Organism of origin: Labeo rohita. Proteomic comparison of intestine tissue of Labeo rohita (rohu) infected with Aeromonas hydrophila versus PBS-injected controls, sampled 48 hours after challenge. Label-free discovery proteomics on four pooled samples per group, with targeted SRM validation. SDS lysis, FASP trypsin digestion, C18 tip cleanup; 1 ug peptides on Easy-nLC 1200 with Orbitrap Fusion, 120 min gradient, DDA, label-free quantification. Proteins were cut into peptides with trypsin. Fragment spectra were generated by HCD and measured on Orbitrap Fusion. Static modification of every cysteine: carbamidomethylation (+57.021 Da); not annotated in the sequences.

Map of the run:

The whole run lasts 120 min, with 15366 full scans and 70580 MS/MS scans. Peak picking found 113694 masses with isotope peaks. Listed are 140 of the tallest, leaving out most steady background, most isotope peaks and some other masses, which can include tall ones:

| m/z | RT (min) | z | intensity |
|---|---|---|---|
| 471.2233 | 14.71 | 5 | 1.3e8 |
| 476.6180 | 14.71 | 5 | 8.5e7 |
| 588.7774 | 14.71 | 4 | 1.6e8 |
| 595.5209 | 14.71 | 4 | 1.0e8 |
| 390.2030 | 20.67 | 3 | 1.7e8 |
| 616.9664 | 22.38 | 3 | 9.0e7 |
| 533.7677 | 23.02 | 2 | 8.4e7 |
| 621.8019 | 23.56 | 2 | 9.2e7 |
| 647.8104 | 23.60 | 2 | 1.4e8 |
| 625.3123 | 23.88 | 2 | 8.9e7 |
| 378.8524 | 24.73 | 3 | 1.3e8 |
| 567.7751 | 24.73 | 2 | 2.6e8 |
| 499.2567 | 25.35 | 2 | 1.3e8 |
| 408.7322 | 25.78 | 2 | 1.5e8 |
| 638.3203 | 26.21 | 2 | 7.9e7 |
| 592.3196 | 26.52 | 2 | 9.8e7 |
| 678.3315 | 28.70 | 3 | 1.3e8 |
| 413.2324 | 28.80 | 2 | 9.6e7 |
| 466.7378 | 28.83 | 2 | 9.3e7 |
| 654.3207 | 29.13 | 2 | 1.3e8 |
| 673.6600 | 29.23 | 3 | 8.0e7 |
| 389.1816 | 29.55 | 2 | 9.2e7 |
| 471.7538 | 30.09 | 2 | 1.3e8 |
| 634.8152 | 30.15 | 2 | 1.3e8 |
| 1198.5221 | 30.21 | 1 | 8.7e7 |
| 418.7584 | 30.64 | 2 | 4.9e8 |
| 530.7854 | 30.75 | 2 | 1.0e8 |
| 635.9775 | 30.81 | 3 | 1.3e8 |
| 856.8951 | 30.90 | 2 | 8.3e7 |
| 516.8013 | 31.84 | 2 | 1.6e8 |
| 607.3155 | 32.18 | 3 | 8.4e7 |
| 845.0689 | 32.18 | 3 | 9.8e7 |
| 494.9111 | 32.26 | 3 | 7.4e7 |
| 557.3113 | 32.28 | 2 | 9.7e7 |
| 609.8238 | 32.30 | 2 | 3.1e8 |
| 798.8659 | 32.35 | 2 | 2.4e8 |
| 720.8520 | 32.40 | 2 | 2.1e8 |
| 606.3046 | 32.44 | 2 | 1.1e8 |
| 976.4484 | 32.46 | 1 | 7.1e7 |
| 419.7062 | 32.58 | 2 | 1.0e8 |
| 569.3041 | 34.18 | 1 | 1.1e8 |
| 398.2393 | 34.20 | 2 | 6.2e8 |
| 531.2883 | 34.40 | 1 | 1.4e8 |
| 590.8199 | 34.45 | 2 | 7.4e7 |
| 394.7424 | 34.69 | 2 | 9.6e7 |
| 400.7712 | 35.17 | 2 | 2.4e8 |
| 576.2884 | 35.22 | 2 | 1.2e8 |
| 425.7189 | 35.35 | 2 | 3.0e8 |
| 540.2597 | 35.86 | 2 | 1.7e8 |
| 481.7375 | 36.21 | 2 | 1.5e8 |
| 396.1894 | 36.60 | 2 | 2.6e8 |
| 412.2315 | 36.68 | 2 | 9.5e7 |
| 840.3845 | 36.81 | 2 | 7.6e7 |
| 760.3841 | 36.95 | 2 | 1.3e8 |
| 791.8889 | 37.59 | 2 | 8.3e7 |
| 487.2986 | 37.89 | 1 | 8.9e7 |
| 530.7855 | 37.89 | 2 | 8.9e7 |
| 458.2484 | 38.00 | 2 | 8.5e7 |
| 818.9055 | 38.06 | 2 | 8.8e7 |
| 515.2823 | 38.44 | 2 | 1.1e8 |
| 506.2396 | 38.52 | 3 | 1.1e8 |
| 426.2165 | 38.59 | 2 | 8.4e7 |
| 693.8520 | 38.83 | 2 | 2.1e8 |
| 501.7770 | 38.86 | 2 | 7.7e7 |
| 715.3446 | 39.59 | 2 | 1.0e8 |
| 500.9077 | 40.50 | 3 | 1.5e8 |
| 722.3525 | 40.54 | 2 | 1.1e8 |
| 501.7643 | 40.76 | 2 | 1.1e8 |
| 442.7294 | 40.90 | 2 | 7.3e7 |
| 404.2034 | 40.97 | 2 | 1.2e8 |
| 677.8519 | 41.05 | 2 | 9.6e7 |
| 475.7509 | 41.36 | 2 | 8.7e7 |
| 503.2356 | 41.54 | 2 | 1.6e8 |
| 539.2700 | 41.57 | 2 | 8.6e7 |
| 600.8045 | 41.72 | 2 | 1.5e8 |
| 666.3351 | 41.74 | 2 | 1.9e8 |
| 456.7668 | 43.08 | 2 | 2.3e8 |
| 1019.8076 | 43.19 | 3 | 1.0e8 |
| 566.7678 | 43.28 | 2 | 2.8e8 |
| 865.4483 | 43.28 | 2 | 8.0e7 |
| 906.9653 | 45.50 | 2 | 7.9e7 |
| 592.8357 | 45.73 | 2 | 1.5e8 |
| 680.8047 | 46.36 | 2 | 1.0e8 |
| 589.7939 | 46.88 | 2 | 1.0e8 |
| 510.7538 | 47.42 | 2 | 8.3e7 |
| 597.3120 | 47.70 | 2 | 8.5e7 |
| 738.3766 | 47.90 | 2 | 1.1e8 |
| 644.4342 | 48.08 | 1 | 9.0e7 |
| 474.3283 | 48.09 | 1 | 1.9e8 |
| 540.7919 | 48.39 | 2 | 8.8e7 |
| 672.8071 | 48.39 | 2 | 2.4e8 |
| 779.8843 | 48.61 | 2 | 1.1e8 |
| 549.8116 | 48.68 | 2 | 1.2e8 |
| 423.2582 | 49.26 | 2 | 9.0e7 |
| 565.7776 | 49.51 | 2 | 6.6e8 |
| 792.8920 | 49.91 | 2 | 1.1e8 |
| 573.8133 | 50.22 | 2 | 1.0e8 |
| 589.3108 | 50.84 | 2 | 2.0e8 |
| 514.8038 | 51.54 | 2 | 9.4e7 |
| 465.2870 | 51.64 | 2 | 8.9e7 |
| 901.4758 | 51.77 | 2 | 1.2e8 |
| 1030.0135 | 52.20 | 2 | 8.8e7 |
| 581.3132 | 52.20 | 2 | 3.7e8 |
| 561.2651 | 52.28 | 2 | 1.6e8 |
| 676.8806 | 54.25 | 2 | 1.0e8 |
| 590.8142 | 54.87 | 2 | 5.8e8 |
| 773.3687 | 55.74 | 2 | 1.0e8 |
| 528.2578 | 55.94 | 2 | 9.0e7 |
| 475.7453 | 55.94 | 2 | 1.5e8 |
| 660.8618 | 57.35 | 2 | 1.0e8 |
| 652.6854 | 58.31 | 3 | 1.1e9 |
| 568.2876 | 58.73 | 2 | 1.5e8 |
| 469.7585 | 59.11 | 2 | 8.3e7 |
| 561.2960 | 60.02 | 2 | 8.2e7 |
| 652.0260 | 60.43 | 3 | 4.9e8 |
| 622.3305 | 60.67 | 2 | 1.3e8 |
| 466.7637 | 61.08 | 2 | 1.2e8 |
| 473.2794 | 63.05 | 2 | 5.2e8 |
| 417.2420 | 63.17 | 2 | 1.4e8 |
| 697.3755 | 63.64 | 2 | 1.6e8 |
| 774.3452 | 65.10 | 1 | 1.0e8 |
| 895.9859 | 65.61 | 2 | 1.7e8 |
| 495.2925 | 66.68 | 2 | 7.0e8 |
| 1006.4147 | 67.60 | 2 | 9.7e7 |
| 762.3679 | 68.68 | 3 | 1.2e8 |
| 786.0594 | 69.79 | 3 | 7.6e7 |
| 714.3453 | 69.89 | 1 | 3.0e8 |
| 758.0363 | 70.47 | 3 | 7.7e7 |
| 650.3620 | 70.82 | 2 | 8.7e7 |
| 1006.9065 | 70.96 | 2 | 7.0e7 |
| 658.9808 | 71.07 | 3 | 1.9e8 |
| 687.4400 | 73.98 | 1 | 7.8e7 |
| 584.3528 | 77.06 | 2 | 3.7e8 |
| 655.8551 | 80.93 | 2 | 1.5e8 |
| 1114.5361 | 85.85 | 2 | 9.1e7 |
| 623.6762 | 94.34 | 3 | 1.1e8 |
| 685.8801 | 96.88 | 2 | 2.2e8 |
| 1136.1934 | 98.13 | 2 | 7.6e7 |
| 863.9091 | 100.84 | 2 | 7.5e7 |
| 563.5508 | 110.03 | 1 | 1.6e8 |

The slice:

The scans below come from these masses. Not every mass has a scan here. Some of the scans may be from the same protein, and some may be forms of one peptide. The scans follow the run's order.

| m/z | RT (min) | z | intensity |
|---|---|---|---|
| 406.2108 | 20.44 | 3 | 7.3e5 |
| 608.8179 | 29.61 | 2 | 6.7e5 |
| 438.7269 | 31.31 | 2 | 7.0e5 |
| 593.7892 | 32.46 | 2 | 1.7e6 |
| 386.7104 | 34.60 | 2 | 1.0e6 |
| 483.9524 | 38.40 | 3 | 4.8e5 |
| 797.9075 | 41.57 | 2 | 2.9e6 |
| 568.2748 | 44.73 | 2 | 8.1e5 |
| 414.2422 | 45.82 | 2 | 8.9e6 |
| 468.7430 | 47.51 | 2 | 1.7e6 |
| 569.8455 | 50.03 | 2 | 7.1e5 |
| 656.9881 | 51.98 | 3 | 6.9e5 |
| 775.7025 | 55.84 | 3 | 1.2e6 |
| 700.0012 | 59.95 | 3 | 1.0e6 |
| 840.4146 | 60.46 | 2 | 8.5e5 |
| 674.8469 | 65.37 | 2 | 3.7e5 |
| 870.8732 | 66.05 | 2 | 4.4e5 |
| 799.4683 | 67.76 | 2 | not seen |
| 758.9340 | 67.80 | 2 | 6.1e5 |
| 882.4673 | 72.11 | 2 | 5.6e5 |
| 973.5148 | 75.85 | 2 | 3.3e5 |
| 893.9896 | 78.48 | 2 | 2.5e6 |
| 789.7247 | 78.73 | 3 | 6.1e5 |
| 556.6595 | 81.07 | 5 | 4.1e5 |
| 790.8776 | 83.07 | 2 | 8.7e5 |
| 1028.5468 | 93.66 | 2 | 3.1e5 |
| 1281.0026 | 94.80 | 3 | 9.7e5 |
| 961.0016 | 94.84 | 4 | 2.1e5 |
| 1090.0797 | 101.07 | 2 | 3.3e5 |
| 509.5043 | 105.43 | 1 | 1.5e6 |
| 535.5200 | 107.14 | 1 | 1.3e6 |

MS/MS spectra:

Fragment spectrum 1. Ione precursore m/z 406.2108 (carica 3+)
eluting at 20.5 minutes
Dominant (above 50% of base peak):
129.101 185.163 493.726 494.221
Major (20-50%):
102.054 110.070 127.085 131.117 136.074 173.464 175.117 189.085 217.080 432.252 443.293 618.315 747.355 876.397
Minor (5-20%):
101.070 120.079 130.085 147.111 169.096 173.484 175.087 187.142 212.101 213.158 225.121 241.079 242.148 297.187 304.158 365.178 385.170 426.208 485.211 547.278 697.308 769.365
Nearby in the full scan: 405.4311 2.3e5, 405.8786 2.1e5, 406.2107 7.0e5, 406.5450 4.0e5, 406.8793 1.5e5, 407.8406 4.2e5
Ions assigned: 175.117 (y1 +R); 304.158 (y2 +E); 432.252 (y3 +K); 547.278 (y4 +D); 618.315 (y5 +A); 747.355 (y6 +E); 876.397 (y7 +E); 213.158 (b2 +VL); 365.178 (y6-H2O²⁺); 493.726 (y8-H2O²⁺); 494.221 (y8-NH3²⁺); 185.163 (a2); 242.148 (LQ internal); 101.070 (imm. Q); 102.054 (imm. E)
Peptide matches: {"VLQEEADKER": 0.99}

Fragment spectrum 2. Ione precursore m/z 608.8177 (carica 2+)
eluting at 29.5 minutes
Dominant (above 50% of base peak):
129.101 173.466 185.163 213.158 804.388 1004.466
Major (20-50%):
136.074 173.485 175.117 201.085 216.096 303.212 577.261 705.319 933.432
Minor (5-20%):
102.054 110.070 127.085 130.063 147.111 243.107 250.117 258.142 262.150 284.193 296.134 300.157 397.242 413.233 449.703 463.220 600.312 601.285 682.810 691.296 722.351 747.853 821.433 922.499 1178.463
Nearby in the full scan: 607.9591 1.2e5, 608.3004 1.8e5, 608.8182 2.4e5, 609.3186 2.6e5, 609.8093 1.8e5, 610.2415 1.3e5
Ions assigned: 175.117 (y1 +R); 262.150 (y2 +S); 463.220 (y4 +NS); 577.261 (y5 +N); 705.319 (y6 +Q); 804.388 (y7 +V); 933.432 (y8 +E); 1004.466 (y9 +A); 213.158 (b2 +VL); 284.193 (b3 +A); 413.233 (b4 +E); 185.163 (a2); 201.085 (AE internal); 243.107 (QN internal); 102.054 (imm. E)
Peptide matches: {"VLAEVQNNSSR": 0.99}

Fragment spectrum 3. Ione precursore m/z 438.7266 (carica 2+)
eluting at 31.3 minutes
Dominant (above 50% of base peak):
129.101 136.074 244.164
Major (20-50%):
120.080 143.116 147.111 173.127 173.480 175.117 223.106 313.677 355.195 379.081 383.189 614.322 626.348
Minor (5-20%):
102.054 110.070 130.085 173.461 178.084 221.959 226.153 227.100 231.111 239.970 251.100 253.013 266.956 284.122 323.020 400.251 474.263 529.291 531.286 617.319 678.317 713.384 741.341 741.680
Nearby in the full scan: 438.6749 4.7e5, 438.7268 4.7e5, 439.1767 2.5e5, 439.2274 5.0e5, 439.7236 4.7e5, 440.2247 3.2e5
Ions assigned: 147.111 (y1 +K); 244.164 (y2 +P); 400.251 (y4 +GV); 529.291 (y5 +E); 626.348 (y6 +P); 313.677 (y6²⁺); 713.384 (y7 +S); 251.100 (b2 +YS); 129.101 (y1-H2O); 130.085 (y1-NH3); 226.153 (y2-H2O); 223.106 (a2); 284.122 (PEG internal); 383.189 (PEGV internal); 102.054 (imm. E); 136.074 (imm. Y)
Peptide matches: {"YSPEGVPK": 0.99}

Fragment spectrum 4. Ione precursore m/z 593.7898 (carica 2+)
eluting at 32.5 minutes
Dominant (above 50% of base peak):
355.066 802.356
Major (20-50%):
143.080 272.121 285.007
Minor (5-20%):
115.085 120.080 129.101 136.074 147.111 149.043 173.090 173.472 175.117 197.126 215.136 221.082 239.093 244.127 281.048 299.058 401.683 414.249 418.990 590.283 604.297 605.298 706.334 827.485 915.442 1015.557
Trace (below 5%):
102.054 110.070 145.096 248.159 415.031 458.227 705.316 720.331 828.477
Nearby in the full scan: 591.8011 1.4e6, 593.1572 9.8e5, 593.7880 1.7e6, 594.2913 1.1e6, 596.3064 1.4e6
Ions assigned: 175.117 (y1 +R); 590.283 (y5); 705.316 (y6 +D); 802.356 (y7 +P); 401.683 (y7²⁺); 915.442 (y8 +I); 458.227 (y8²⁺); 143.080 (b2 +AA); 272.121 (b3 +E); 115.085 (a2); 244.127 (a3); 145.096 (TA-CO internal); 173.090 (TA internal); 102.054 (imm. E)
Peptide matches: {"AAEIPDNTAER": 0.99}

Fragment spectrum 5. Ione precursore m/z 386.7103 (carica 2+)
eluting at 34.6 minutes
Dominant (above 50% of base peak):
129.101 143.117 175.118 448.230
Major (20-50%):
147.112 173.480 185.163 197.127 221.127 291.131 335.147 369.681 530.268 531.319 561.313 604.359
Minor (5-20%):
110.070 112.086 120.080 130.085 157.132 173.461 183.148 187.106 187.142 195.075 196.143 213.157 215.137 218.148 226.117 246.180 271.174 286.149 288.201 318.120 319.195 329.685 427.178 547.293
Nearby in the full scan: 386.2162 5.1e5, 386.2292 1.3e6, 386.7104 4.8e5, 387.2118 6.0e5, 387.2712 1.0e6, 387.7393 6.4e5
Ions assigned: 175.118 (y1 +R); 288.201 (y2 +L); 448.230 (y3 +C); 561.313 (y4 +L); 329.685 (y5²⁺ +P); 271.174 (y2-NH3); 112.086 (imm. R-NH3)
Peptide matches: {"GGPLCLR": 0.99}

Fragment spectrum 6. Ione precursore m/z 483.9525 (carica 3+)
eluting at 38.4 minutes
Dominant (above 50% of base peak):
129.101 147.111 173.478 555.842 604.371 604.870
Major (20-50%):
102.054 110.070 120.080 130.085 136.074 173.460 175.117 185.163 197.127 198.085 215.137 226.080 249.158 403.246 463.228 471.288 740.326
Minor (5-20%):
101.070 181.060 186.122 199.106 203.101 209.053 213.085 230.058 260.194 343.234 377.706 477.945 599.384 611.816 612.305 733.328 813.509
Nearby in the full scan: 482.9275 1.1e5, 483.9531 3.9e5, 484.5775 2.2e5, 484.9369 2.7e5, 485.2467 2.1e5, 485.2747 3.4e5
Ions assigned: 147.111 (y1 +K); 471.288 (y4 +PQV); 599.384 (y5 +K); 813.509 (y7 +TI); 555.842 (y10²⁺ +PTV); 604.371 (y11²⁺ +P); 403.246 (y11³⁺); 129.101 (y1-H2O); 130.085 (y1-NH3); 226.080 (b2-NH3); 101.070 (a1); 477.945 (prec-H2O³⁺); 343.234 (TIK internal); 604.870 (y11²⁺ iso1)
Peptide matches: {"QNPPTVTIKPQVK": 0.98}

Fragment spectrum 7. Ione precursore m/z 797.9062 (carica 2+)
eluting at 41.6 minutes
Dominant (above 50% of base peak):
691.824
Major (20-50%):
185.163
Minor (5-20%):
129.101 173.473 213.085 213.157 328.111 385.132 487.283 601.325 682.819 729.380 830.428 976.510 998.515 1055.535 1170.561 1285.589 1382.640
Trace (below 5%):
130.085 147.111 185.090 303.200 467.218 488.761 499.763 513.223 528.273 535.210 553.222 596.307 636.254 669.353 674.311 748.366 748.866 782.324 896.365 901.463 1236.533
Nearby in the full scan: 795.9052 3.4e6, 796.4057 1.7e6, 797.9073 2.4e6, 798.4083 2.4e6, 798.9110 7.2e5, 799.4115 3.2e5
Ions assigned: 147.111 (y1 +K); 303.200 (y3 +GV); 487.283 (y5 +PS); 601.325 (y6 +N); 729.380 (y7 +Q); 830.428 (y8 +T); 901.463 (y9 +A); 998.515 (y10 +P); 499.763 (y10²⁺); 1055.535 (y11 +G); 528.273 (y11²⁺); 1170.561 (y12 +D); 1285.589 (y13 +D); 1382.640 (y14 +P); 691.824 (y14²⁺); 748.366 (y15²⁺ +I); 213.157 (b2 +VI); 129.101 (y1-H2O); 130.085 (y1-NH3); 682.819 (y14-H2O²⁺); 185.163 (a2); 185.090 (PS internal); 213.085 (PD internal); 328.111 (PDD internal); 385.132 (PDDG internal); 553.222 (PDDGPA internal); 748.866 (y15²⁺ iso1)
Peptide matches: {"VIPDDGPATQNPSGVK": 0.99}

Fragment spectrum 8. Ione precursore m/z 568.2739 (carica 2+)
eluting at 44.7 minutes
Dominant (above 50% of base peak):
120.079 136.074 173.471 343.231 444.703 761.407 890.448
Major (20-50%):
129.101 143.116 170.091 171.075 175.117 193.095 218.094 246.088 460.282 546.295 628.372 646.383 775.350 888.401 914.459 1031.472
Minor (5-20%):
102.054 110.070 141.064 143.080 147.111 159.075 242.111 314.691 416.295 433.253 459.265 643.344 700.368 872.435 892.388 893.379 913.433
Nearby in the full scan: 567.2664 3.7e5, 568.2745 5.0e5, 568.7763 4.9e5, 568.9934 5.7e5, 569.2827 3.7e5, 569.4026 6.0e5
Ions assigned: 175.117 (y1 +R); 460.282 (y4 +AIT); 646.383 (y6 +SV); 761.407 (y7 +D); 890.448 (y8 +E); 246.088 (b2 +NM); 628.372 (y6-H2O); 314.691 (y6-H2O²⁺); 872.435 (y8-H2O); 218.094 (a2); 102.054 (imm. E)
Peptide matches: {"NMEDSVAITR": 0.99}

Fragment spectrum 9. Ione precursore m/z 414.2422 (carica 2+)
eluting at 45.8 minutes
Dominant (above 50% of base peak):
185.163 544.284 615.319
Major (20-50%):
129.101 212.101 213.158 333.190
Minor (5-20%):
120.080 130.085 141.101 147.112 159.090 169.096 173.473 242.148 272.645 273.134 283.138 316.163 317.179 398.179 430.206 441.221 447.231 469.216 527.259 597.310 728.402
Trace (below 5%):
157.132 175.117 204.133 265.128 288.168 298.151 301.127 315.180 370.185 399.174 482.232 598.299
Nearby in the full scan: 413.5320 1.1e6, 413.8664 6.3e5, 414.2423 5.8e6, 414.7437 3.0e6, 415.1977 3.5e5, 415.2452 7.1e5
Ions assigned: 147.112 (y1 +K); 333.190 (y2 +W); 447.231 (y3 +N); 544.284 (y4 +P); 272.645 (y4²⁺); 615.319 (y5 +A); 728.402 (y6 +L); 213.158 (b2 +VL); 129.101 (y1-H2O); 130.085 (y1-NH3); 315.180 (y2-H2O); 316.163 (y2-NH3); 430.206 (y3-NH3); 527.259 (y4-NH3); 598.299 (y5-NH3); 185.163 (a2); 141.101 (AP-CO internal); 169.096 (AP internal); 212.101 (PN internal); 273.134 (NW-CO internal); 283.138 (APN internal); 301.127 (NW internal); 398.179 (PNW internal); 469.216 (APNW internal); 159.090 (imm. W)
Peptide matches: {"VLAPNWK": 0.99}

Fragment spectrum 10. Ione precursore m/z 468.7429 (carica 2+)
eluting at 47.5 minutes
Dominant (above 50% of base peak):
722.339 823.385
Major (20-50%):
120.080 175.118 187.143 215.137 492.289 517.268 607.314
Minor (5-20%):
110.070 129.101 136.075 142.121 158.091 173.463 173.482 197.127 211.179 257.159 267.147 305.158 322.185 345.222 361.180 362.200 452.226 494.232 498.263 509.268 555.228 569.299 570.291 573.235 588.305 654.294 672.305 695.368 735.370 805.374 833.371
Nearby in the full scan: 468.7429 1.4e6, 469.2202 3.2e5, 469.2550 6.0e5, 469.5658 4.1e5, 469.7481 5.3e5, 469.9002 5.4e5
Ions assigned: 175.118 (y1 +R); 345.222 (y3 +AV); 492.289 (y4 +F); 607.314 (y5 +D); 722.339 (y6 +D); 823.385 (y7 +T); 215.137 (b2 +IT); 158.091 (y1-NH3); 257.159 (y2-NH3); 805.374 (y7-H2O); 197.127 (b2-H2O); 187.143 (a2); 120.080 (imm. F)
Peptide matches: {"ITDDFAVR": 0.99}

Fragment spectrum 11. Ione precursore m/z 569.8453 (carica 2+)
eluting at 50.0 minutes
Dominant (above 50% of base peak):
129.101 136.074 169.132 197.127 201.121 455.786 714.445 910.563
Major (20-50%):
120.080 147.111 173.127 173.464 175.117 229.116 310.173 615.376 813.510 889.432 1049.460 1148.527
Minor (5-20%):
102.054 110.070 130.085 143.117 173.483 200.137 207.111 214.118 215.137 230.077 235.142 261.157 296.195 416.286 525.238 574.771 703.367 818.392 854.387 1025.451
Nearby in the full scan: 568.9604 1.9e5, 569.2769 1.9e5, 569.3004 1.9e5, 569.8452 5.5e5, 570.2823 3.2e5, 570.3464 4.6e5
Ions assigned: 147.111 (y1 +K); 416.286 (y4 +VAV); 615.376 (y6 +AQ); 714.445 (y7 +V); 813.510 (y8 +V); 910.563 (y9 +P); 455.786 (y9²⁺); 229.116 (b2 +VE); 129.101 (y1-H2O); 130.085 (y1-NH3); 201.121 (a2); 296.195 (PVV internal); 102.054 (imm. E)
Peptide matches: {"VEPVVAQVAVK": 0.99}

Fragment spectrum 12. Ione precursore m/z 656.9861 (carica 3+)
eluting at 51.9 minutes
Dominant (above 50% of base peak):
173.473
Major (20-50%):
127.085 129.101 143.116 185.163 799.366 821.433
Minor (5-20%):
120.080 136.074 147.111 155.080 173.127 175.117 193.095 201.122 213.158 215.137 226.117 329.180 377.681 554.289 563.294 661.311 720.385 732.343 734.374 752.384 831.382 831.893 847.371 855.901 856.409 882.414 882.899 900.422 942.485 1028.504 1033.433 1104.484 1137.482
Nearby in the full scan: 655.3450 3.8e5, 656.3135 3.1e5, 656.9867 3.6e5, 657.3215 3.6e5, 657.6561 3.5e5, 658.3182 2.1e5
Ions assigned: 175.117 (y1 +R); 661.311 (y5); 732.343 (y6 +A); 847.371 (y7 +D); 1033.433 (y9 +DA); 1104.484 (y10 +A); 329.180 (b3 +KAE); 554.289 (b5 +PQ); 752.384 (b7 +PT); 734.374 (b7-H2O)
Peptide matches: {"KAEPQPTLADADADLEER": 0.99}

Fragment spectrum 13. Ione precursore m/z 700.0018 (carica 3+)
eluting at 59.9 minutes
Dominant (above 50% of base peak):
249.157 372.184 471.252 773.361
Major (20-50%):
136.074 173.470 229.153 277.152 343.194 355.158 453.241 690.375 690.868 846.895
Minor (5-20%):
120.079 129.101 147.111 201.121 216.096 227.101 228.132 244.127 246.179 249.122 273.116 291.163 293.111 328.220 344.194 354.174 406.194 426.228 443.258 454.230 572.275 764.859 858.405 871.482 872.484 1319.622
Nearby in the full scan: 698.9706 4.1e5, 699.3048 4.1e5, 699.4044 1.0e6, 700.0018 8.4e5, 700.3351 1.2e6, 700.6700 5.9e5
Ions assigned: 147.111 (y1 +K); 246.179 (y2 +V); 1319.622 (y11); 773.361 (y13²⁺ +PE); 846.895 (y14²⁺ +F); 277.152 (b2 +IY); 406.194 (b3 +E); 129.101 (y1-H2O); 229.153 (y2-NH3); 249.157 (a2); 354.174 (ENK-H2O internal); 372.184 (ENK internal); 120.079 (imm. F); 136.074 (imm. Y)
Peptide matches: {"IYEFPETDDEEENKIVK": 0.90}

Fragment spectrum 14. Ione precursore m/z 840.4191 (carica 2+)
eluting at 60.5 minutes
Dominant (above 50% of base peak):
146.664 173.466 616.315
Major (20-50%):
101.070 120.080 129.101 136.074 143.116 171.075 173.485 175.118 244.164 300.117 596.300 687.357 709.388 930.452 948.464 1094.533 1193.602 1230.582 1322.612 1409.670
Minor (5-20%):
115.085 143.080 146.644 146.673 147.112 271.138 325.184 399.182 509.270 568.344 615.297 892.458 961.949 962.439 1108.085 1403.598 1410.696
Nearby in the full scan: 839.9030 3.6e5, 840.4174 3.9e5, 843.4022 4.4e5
Ions assigned: 147.112 (y1 +K); 509.270 (y4 +SFQ); 596.300 (y5 +S); 709.388 (y6 +L); 1094.533 (y9 +EQQ); 1193.602 (y10 +V); 1409.670 (y12 +SE); 143.080 (b2 +AA); 271.138 (b3 +Q); 129.101 (y1-H2O); 948.464 (y8-NH3); 115.085 (a2); 101.070 (imm. Q); 120.080 (imm. F)
Peptide matches: {"AAQSEVEQQLSSFQK": 0.99}

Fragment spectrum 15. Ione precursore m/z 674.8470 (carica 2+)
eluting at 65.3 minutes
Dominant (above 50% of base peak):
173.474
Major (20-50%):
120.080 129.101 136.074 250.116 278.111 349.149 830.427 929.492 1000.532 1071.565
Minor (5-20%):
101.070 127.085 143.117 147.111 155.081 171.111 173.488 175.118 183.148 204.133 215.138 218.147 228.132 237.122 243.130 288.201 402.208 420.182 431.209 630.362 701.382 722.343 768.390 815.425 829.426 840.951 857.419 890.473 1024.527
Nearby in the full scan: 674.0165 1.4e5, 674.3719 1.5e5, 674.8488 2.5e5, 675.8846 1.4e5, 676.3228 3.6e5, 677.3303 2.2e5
Ions assigned: 175.118 (y1 +R); 630.362 (y6); 701.382 (y7 +A); 830.427 (y8 +E); 929.492 (y9 +V); 1000.532 (y10 +A); 1071.565 (y11 +A); 278.111 (b2 +NY); 349.149 (b3 +A); 420.182 (b4 +A); 250.116 (a2); 143.117 (AV-CO internal); 171.111 (AV internal); 136.074 (imm. Y)
Peptide matches: {"NYAAVEALAAAER": 0.99}

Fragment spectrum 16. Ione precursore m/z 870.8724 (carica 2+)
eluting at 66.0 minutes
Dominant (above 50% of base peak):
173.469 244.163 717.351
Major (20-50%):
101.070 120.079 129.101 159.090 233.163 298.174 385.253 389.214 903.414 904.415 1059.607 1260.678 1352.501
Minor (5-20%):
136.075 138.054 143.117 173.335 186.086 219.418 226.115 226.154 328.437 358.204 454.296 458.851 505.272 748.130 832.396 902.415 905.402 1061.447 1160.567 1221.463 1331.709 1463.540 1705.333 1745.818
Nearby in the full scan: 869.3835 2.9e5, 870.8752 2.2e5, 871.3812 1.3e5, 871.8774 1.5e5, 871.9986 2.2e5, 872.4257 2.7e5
Ions assigned: 244.163 (y2 +PK); 358.204 (y3 +N); 505.272 (y4 +F); 717.351 (y6 +PD); 1061.447 (y9 +NDD); 1221.463 (y10 +C); 1352.501 (y11 +M); 389.214 (b3 +FLQ); 129.101 (y1-H2O); 226.154 (y2-H2O); 1463.540 (y12-NH3); 233.163 (a2); 101.070 (imm. Q); 120.079 (imm. F)
Peptide matches: {"FLQMCNDDPDFNPK": 0.99}

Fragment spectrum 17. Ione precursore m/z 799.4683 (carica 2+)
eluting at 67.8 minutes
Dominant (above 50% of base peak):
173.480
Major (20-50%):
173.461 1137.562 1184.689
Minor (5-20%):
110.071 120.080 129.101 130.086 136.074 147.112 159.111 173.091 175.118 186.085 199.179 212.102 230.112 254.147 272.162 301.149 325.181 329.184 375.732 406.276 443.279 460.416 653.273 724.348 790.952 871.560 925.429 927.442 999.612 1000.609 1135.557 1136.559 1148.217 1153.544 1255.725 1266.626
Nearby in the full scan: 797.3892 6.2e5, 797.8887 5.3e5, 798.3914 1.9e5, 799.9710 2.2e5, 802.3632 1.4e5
Ions assigned: 147.112 (y1 +K); 871.560 (y8); 999.612 (y9 +Q); 1184.689 (y11 +GQ); 1255.725 (y12 +A); 272.162 (b3 +IGT); 129.101 (y1-H2O); 130.086 (y1-NH3); 254.147 (b3-H2O); 325.181 (b4-H2O); 790.952 (prec-NH3²⁺); 212.102 (GTA-H2O internal); 230.112 (GTA internal); 301.149 (GTAA internal); 1000.609 (y9 iso1)
Peptide matches: {"IGTAAGQQGLTQVLLK": 0.90}

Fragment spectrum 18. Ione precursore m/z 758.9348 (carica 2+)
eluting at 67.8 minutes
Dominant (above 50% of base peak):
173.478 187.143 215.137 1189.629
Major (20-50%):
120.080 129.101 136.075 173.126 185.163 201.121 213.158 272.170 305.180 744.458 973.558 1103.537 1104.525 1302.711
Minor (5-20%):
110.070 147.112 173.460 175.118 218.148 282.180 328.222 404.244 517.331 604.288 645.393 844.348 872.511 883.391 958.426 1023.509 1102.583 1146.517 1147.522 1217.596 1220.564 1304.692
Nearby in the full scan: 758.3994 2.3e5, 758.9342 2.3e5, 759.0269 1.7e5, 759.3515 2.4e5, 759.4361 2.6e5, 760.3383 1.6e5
Ions assigned: 147.112 (y1 +K); 218.148 (y2 +A); 305.180 (y3 +S); 404.244 (y4 +V); 517.331 (y5 +L); 645.393 (y6 +Q); 744.458 (y7 +V); 872.511 (y8 +Q); 973.558 (y9 +T); 1102.583 (y10 +E); 1189.629 (y11 +S); 1302.711 (y12 +L); 215.137 (b2 +TL); 328.222 (b3 +L); 129.101 (y1-H2O); 201.121 (y2-NH3); 187.143 (a2); 185.163 (LV-CO internal); 213.158 (LV internal)
Peptide matches: {"TLLSETQVQLVSAK": 0.99}

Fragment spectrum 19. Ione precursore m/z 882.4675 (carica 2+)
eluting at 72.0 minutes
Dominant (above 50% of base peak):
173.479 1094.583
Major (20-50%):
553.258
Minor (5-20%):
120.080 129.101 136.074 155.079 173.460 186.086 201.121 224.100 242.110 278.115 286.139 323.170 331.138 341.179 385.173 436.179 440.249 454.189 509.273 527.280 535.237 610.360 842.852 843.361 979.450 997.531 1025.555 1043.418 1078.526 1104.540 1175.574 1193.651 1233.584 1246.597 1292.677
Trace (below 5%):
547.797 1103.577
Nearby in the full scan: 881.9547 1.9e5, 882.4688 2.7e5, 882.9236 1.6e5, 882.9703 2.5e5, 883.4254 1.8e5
Ions assigned: 610.360 (y5); 997.531 (y10); 1094.583 (y11 +P); 547.797 (y11²⁺); 1193.651 (y12 +V); 454.189 (b5-H2O); 553.258 (b6-H2O); 224.100 (SPG-H2O internal); 242.110 (SPG internal); 341.179 (PGSV internal)
Peptide matches: {"(+42.01)-TSPGSVVPGTTGAPLQPR": 0.90}

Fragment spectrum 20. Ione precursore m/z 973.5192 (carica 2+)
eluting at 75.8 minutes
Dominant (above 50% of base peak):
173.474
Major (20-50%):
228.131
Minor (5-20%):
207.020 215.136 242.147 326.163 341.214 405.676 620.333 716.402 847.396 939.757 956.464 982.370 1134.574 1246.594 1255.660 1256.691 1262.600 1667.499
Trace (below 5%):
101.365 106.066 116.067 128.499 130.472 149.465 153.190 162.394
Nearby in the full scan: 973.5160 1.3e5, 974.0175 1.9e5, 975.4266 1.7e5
Ions assigned: 620.333 (y5); 1134.574 (y10); 228.131 (b2 +VQ); 341.214 (b3 +L)
Peptide matches: {"VQLETIQSELNAPTQFK": 0.90}

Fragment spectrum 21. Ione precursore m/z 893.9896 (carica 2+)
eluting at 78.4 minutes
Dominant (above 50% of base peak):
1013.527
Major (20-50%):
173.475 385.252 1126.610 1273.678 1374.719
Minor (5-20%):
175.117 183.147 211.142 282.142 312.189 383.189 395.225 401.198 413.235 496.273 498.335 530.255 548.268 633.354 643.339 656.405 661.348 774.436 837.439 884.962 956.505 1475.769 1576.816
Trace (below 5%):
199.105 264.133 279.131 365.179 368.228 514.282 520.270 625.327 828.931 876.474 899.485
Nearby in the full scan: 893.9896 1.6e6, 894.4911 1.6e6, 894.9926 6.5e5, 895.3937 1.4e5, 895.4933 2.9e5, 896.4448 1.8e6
Ions assigned: 175.117 (y1 +R); 385.252 (y3 +PL); 498.335 (y4 +L); 656.405 (y6 +SA); 899.485 (y8 +NE); 956.505 (y9 +G); 1013.527 (y10 +G); 1126.610 (y11 +I); 1273.678 (y12 +F); 1374.719 (y13 +T); 1475.769 (y14 +T); 1576.816 (y15 +T); 837.439 (y16²⁺ +P); 211.142 (b2 +LP); 312.189 (b3 +T); 413.235 (b4 +T); 514.282 (b5 +T); 661.348 (b6 +F); 774.436 (b7 +I); 368.228 (y3-NH3); 828.931 (y16-NH3²⁺); 395.225 (b4-H2O); 496.273 (b5-H2O); 643.339 (b6-H2O); 183.147 (a2); 633.354 (a6); 199.105 (PT internal); 401.198 (PTTT internal); 548.268 (PTTTF internal)
Peptide matches: {"LPTTTFIGGNESALPLR": 0.99}

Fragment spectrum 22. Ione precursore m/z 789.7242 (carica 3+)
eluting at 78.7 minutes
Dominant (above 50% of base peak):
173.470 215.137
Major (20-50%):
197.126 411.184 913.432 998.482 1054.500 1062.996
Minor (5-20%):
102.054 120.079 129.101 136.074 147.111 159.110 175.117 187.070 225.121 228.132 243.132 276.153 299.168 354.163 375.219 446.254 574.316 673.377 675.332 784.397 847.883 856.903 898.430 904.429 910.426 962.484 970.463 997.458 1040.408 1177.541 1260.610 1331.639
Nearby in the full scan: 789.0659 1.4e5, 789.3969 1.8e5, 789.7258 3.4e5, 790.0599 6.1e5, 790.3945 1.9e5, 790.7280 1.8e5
Ions assigned: 147.111 (y1 +K); 276.153 (y2 +E); 375.219 (y3 +V); 446.254 (y4 +A); 574.316 (y5 +Q); 673.377 (y6 +V); 1260.610 (y11); 1331.639 (y12 +A); 856.903 (y15²⁺ +EDH); 913.432 (y16²⁺ +I); 998.482 (y18²⁺ +GL); 1062.996 (y19²⁺ +E); 243.132 (b2 +EI); 784.397 (b7); 847.883 (b15²⁺); 129.101 (y1-H2O); 904.429 (y16-H2O²⁺); 1054.500 (y19-NH3²⁺); 225.121 (b2-H2O); 354.163 (b3-H2O); 411.184 (b4-H2O); 102.054 (a1); 215.137 (a2); 187.070 (EG internal); 228.132 (VQ internal); 299.168 (VQA internal)
Peptide matches: {"EIEGLIEDHASEEEIVQAVEK": 0.99}

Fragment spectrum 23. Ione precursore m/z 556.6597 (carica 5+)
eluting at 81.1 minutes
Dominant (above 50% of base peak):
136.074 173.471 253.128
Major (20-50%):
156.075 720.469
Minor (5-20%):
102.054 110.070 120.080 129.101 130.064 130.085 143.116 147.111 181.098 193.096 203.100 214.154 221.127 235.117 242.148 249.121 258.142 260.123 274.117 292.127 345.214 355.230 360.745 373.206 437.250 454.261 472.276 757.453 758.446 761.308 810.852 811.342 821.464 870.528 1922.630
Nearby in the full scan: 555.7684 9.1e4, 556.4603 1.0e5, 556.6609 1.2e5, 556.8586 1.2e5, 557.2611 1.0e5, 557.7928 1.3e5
Ions assigned: no ion series assigned
Peptide matches: unassigned

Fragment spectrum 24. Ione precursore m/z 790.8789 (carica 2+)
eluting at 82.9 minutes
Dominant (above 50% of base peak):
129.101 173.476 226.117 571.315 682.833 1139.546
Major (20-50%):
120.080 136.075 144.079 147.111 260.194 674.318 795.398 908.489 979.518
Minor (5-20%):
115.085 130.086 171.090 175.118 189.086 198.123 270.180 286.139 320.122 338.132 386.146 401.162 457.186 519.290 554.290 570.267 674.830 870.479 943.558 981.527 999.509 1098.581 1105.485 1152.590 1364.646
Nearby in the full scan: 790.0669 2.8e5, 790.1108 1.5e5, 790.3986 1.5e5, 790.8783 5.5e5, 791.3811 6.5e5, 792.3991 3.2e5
Ions assigned: 147.111 (y1 +K); 260.194 (y2 +L); 795.398 (y6); 908.489 (y7 +I); 979.518 (y8 +A); 1139.546 (y9 +C); 1364.646 (y11 +PQ); 682.833 (y11²⁺); 129.101 (y1-H2O); 130.086 (y1-NH3); 674.318 (y11-NH3²⁺); 189.086 (a2); 286.139 (a3); 386.146 (PQC internal); 457.186 (PQCA internal); 570.267 (PQCAI internal); 120.080 (imm. F)
Peptide matches: {"DTPQCAICEFVLK": 0.99}

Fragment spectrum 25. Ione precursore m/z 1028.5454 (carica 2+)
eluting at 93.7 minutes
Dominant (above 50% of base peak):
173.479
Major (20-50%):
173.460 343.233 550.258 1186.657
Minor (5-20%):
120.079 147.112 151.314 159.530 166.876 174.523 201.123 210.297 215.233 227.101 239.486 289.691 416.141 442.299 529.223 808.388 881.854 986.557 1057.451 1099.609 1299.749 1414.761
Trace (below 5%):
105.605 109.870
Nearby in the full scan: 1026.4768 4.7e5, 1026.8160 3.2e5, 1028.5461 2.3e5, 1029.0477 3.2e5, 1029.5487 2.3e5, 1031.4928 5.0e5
Ions assigned: 147.112 (y1 +K); 343.233 (y3 +PV); 442.299 (y4 +V); 986.557 (y9); 1186.657 (y11 +SL); 1299.749 (y12 +L); 1414.761 (y13 +D); 529.223 (b5); 201.123 (a2); 416.141 (DGNE internal)
Peptide matches: {"IDGNELDLSLSNLTEVPVK": 0.90}

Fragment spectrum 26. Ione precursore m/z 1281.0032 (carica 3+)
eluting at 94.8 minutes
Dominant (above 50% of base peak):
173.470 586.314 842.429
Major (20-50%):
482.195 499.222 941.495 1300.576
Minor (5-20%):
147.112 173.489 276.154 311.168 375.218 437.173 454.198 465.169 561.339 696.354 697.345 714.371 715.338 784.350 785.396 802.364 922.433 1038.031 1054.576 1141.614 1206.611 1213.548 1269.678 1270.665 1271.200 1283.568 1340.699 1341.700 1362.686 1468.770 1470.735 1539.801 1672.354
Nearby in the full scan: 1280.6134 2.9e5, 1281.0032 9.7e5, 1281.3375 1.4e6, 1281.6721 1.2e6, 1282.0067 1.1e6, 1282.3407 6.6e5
Ions assigned: 147.112 (y1 +K); 276.154 (y2 +E); 375.218 (y3 +V); 586.314 (y5 +PN); 714.371 (y6 +Q); 785.396 (y7 +A); 842.429 (y8 +G); 941.495 (y9 +V); 1054.576 (y10 +L); 1141.614 (y11 +S); 1269.678 (y12 +Q); 1340.699 (y13 +A); 1468.770 (y14 +Q); 1539.801 (y15 +A); 1271.200 (y26²⁺); 499.222 (b6); 922.433 (b11); 1213.548 (b13 +YQ); 1300.576 (b14 +S); 696.354 (y6-H2O); 697.345 (y6-NH3); 482.195 (b6-NH3); 1283.568 (b14-NH3); 311.168 (PNV internal); 1341.700 (y13 iso1)
Peptide matches: {"NANAGAPPGTAYQSPPPIGVSLAGLAQAQSLVGAQPNVEK": 0.90}

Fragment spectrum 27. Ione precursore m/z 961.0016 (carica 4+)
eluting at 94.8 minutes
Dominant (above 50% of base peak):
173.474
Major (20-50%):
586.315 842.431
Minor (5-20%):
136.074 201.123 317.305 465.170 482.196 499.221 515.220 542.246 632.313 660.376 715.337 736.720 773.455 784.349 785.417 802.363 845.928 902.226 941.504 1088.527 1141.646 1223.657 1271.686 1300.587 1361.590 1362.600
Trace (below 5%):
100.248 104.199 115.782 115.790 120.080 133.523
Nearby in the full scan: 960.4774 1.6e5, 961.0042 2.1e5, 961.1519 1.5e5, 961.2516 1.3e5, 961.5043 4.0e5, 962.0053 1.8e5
The same neutral mass as scan 26, in a different charge state and at about the same time. Recurring here: that scan's b6, b14, y5, y8 and y9.
Ions assigned: 586.315 (y5); 785.417 (y7 +AQ); 842.431 (y8 +G); 941.504 (y9 +V); 499.221 (b6); 1300.587 (b14); 482.196 (b6-NH3); 136.074 (imm. Y)
Peptide matches: {"NANAGAPPGTAYQSPPPIGVSLAGLAQAQSLVGAQPNVEK": 0.60}

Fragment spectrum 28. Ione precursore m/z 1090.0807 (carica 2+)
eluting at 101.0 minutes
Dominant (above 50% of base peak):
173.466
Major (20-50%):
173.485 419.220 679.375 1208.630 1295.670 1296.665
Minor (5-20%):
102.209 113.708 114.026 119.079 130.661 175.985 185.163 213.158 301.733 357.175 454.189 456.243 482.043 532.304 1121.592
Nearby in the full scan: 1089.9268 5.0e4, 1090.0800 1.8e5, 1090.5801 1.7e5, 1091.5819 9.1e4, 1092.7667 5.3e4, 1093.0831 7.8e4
Ions assigned: 419.220 (y4); 532.304 (y5 +L); 679.375 (y6 +F); 1121.592 (y10); 1208.630 (y11 +S); 1295.670 (y12 +S); 213.158 (b2 +VI); 456.243 (b4 +EN); 185.163 (a2); 357.175 (IEN internal); 1296.665 (y12 iso1)
Peptide matches: {"VIENLDSLSSLESLFLGTNK": 0.90}

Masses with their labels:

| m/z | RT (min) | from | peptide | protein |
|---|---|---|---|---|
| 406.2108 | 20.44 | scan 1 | VLQEEADKER | Leucine-rich repeat-containing protein 59 (A0ABQ8M829) |
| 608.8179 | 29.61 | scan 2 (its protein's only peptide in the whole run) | VLAEVQNNSSR | Arrestin domain-containing 3-like protein (A0A498NQG9) (rests on one peptide) |
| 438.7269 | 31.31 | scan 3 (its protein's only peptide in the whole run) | YSPEGVPK | non-specific serine/threonine protein kinase (A0ABQ8LW90) (rests on one peptide) |
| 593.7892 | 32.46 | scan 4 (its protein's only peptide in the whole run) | AAEIPDNTAER | Phosphatidylinositol 3,4,5-trisphosphate 3-phosphatase /dual-specificity phosphatase PTEN-like isoform X2 (A0A498NE38) (rests on one peptide) |
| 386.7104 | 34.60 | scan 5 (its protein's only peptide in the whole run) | GGPLCLR | J domain-containing protein C2E1P5.03 (A0ABQ8MIL1) (rests on one peptide) |
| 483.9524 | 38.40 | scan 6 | QNPPTVTIKPQVK | Host cell factor 1 (A0ABQ8M8X2) |
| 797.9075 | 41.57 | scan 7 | VIPDDGPATQNPSGVK | 2-oxoglutarate dehydrogenase complex component E1 (A0A498MHP7) |
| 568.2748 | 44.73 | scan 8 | NMEDSVAITR | 2-oxoglutarate dehydrogenase complex component E1 (A0A498MHP7) |
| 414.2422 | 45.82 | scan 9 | VLAPNWK | Small ribosomal subunit protein uS15 (A0A498MJQ6) |
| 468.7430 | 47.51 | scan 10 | ITDDFAVR | 2-oxoglutarate dehydrogenase complex component E1 (A0A498MHP7) |
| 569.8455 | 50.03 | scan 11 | VEPVVAQVAVK | Ribosome-binding protein 1 (A0ABQ8LK46) |
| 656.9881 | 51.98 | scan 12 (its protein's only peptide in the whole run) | KAEPQPTLADADADLEER | Charged multivesicular body 2a (A0A498LNM5) (rests on one peptide) |
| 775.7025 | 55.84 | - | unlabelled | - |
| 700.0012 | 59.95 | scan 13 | IYEFPETDDEEENKIVK | Septin-7 (A0A498NRJ2) |
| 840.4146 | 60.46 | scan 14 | AAQSEVEQQLSSFQK | Ribosome-binding protein 1 (A0ABQ8LK46) |
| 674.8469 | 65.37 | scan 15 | NYAAVEALAAAER | Ribosome-binding protein 1 (A0ABQ8LK46) |
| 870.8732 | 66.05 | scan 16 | FLQMCNDDPDFNPK | 2-oxoglutarate dehydrogenase complex component E1 (A0A498MHP7) |
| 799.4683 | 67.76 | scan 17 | IGTAAGQQGLTQVLLK | Host cell factor 1 (A0ABQ8M8X2) |
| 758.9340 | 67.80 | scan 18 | TLLSETQVQLVSAK | Ribosome-binding protein 1 (A0ABQ8LK46) |
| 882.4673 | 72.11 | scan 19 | (+42.01)-TSPGSVVPGTTGAPLQPR | Host cell factor 1 (A0ABQ8M8X2) |
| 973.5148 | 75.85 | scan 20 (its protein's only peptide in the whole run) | VQLETIQSELNAPTQFK | Nucleoporin p54 isoform X1 (A0A498MHI9) (rests on one peptide) |
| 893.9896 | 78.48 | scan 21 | LPTTTFIGGNESALPLR | 2-oxoglutarate dehydrogenase complex component E1 (A0A498MHP7) |
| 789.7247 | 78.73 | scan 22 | EIEGLIEDHASEEEIVQAVEK | Prosaposin (A0ABQ8M3Q7) |
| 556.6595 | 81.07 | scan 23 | unlabelled | - |
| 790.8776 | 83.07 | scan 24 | DTPQCAICEFVLK | Prosaposin (A0ABQ8M3Q7) |
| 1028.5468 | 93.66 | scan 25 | IDGNELDLSLSNLTEVPVK | Leucine-rich repeat-containing protein 59 (A0ABQ8M829) |
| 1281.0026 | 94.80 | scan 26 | NANAGAPPGTAYQSPPPIGVSLAGLAQAQSLVGAQPNVEK | 2-oxoglutarate dehydrogenase complex component E1 (A0A498MHP7) |
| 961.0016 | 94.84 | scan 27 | NANAGAPPGTAYQSPPPIGVSLAGLAQAQSLVGAQPNVEK (uncertain) | 2-oxoglutarate dehydrogenase complex component E1 (A0A498MHP7), if the peptide is right |
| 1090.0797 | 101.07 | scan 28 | VIENLDSLSSLESLFLGTNK | Glycerol kinase 5 (A0A498NAP2) |
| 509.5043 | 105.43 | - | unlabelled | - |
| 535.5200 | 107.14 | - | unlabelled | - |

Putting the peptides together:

- Scans 1 and 25: 2 peptides of Leucine-rich repeat-containing protein 59 (H4Q32_016410, A0ABQ8M829). These scans cover residues 13-31 and 148-157 of its 308 residues.
- Scans 6, 17 and 19: 3 peptides of Host cell factor 1 (H4Q32_023407, A0ABQ8M8X2). These scans cover residues 2-19, 807-822 and 1566-1578 of its 1793 residues.
- Scans 7, 8, 10, 16, 21 and 26: 6 peptides of 2-oxoglutarate dehydrogenase complex component E1 (ROHU_024690, A0A498MHP7). These scans cover residues 83-122, 188-204, 775-796, 860-875 and 896-905 of its 999 residues. Scan 27 may belong here too.
- Scans 11, 14, 15 and 18: 4 peptides of Ribosome-binding protein 1 (H4Q32_000266, A0ABQ8LK46). These scans cover residues 184-194, 689-701, 712-726 and 899-912 of its 1060 residues.
- Scans 22 and 24: 2 peptides of Prosaposin (H4Q32_008879, A0ABQ8M3Q7). These scans cover residues 313-346 of its 525 residues.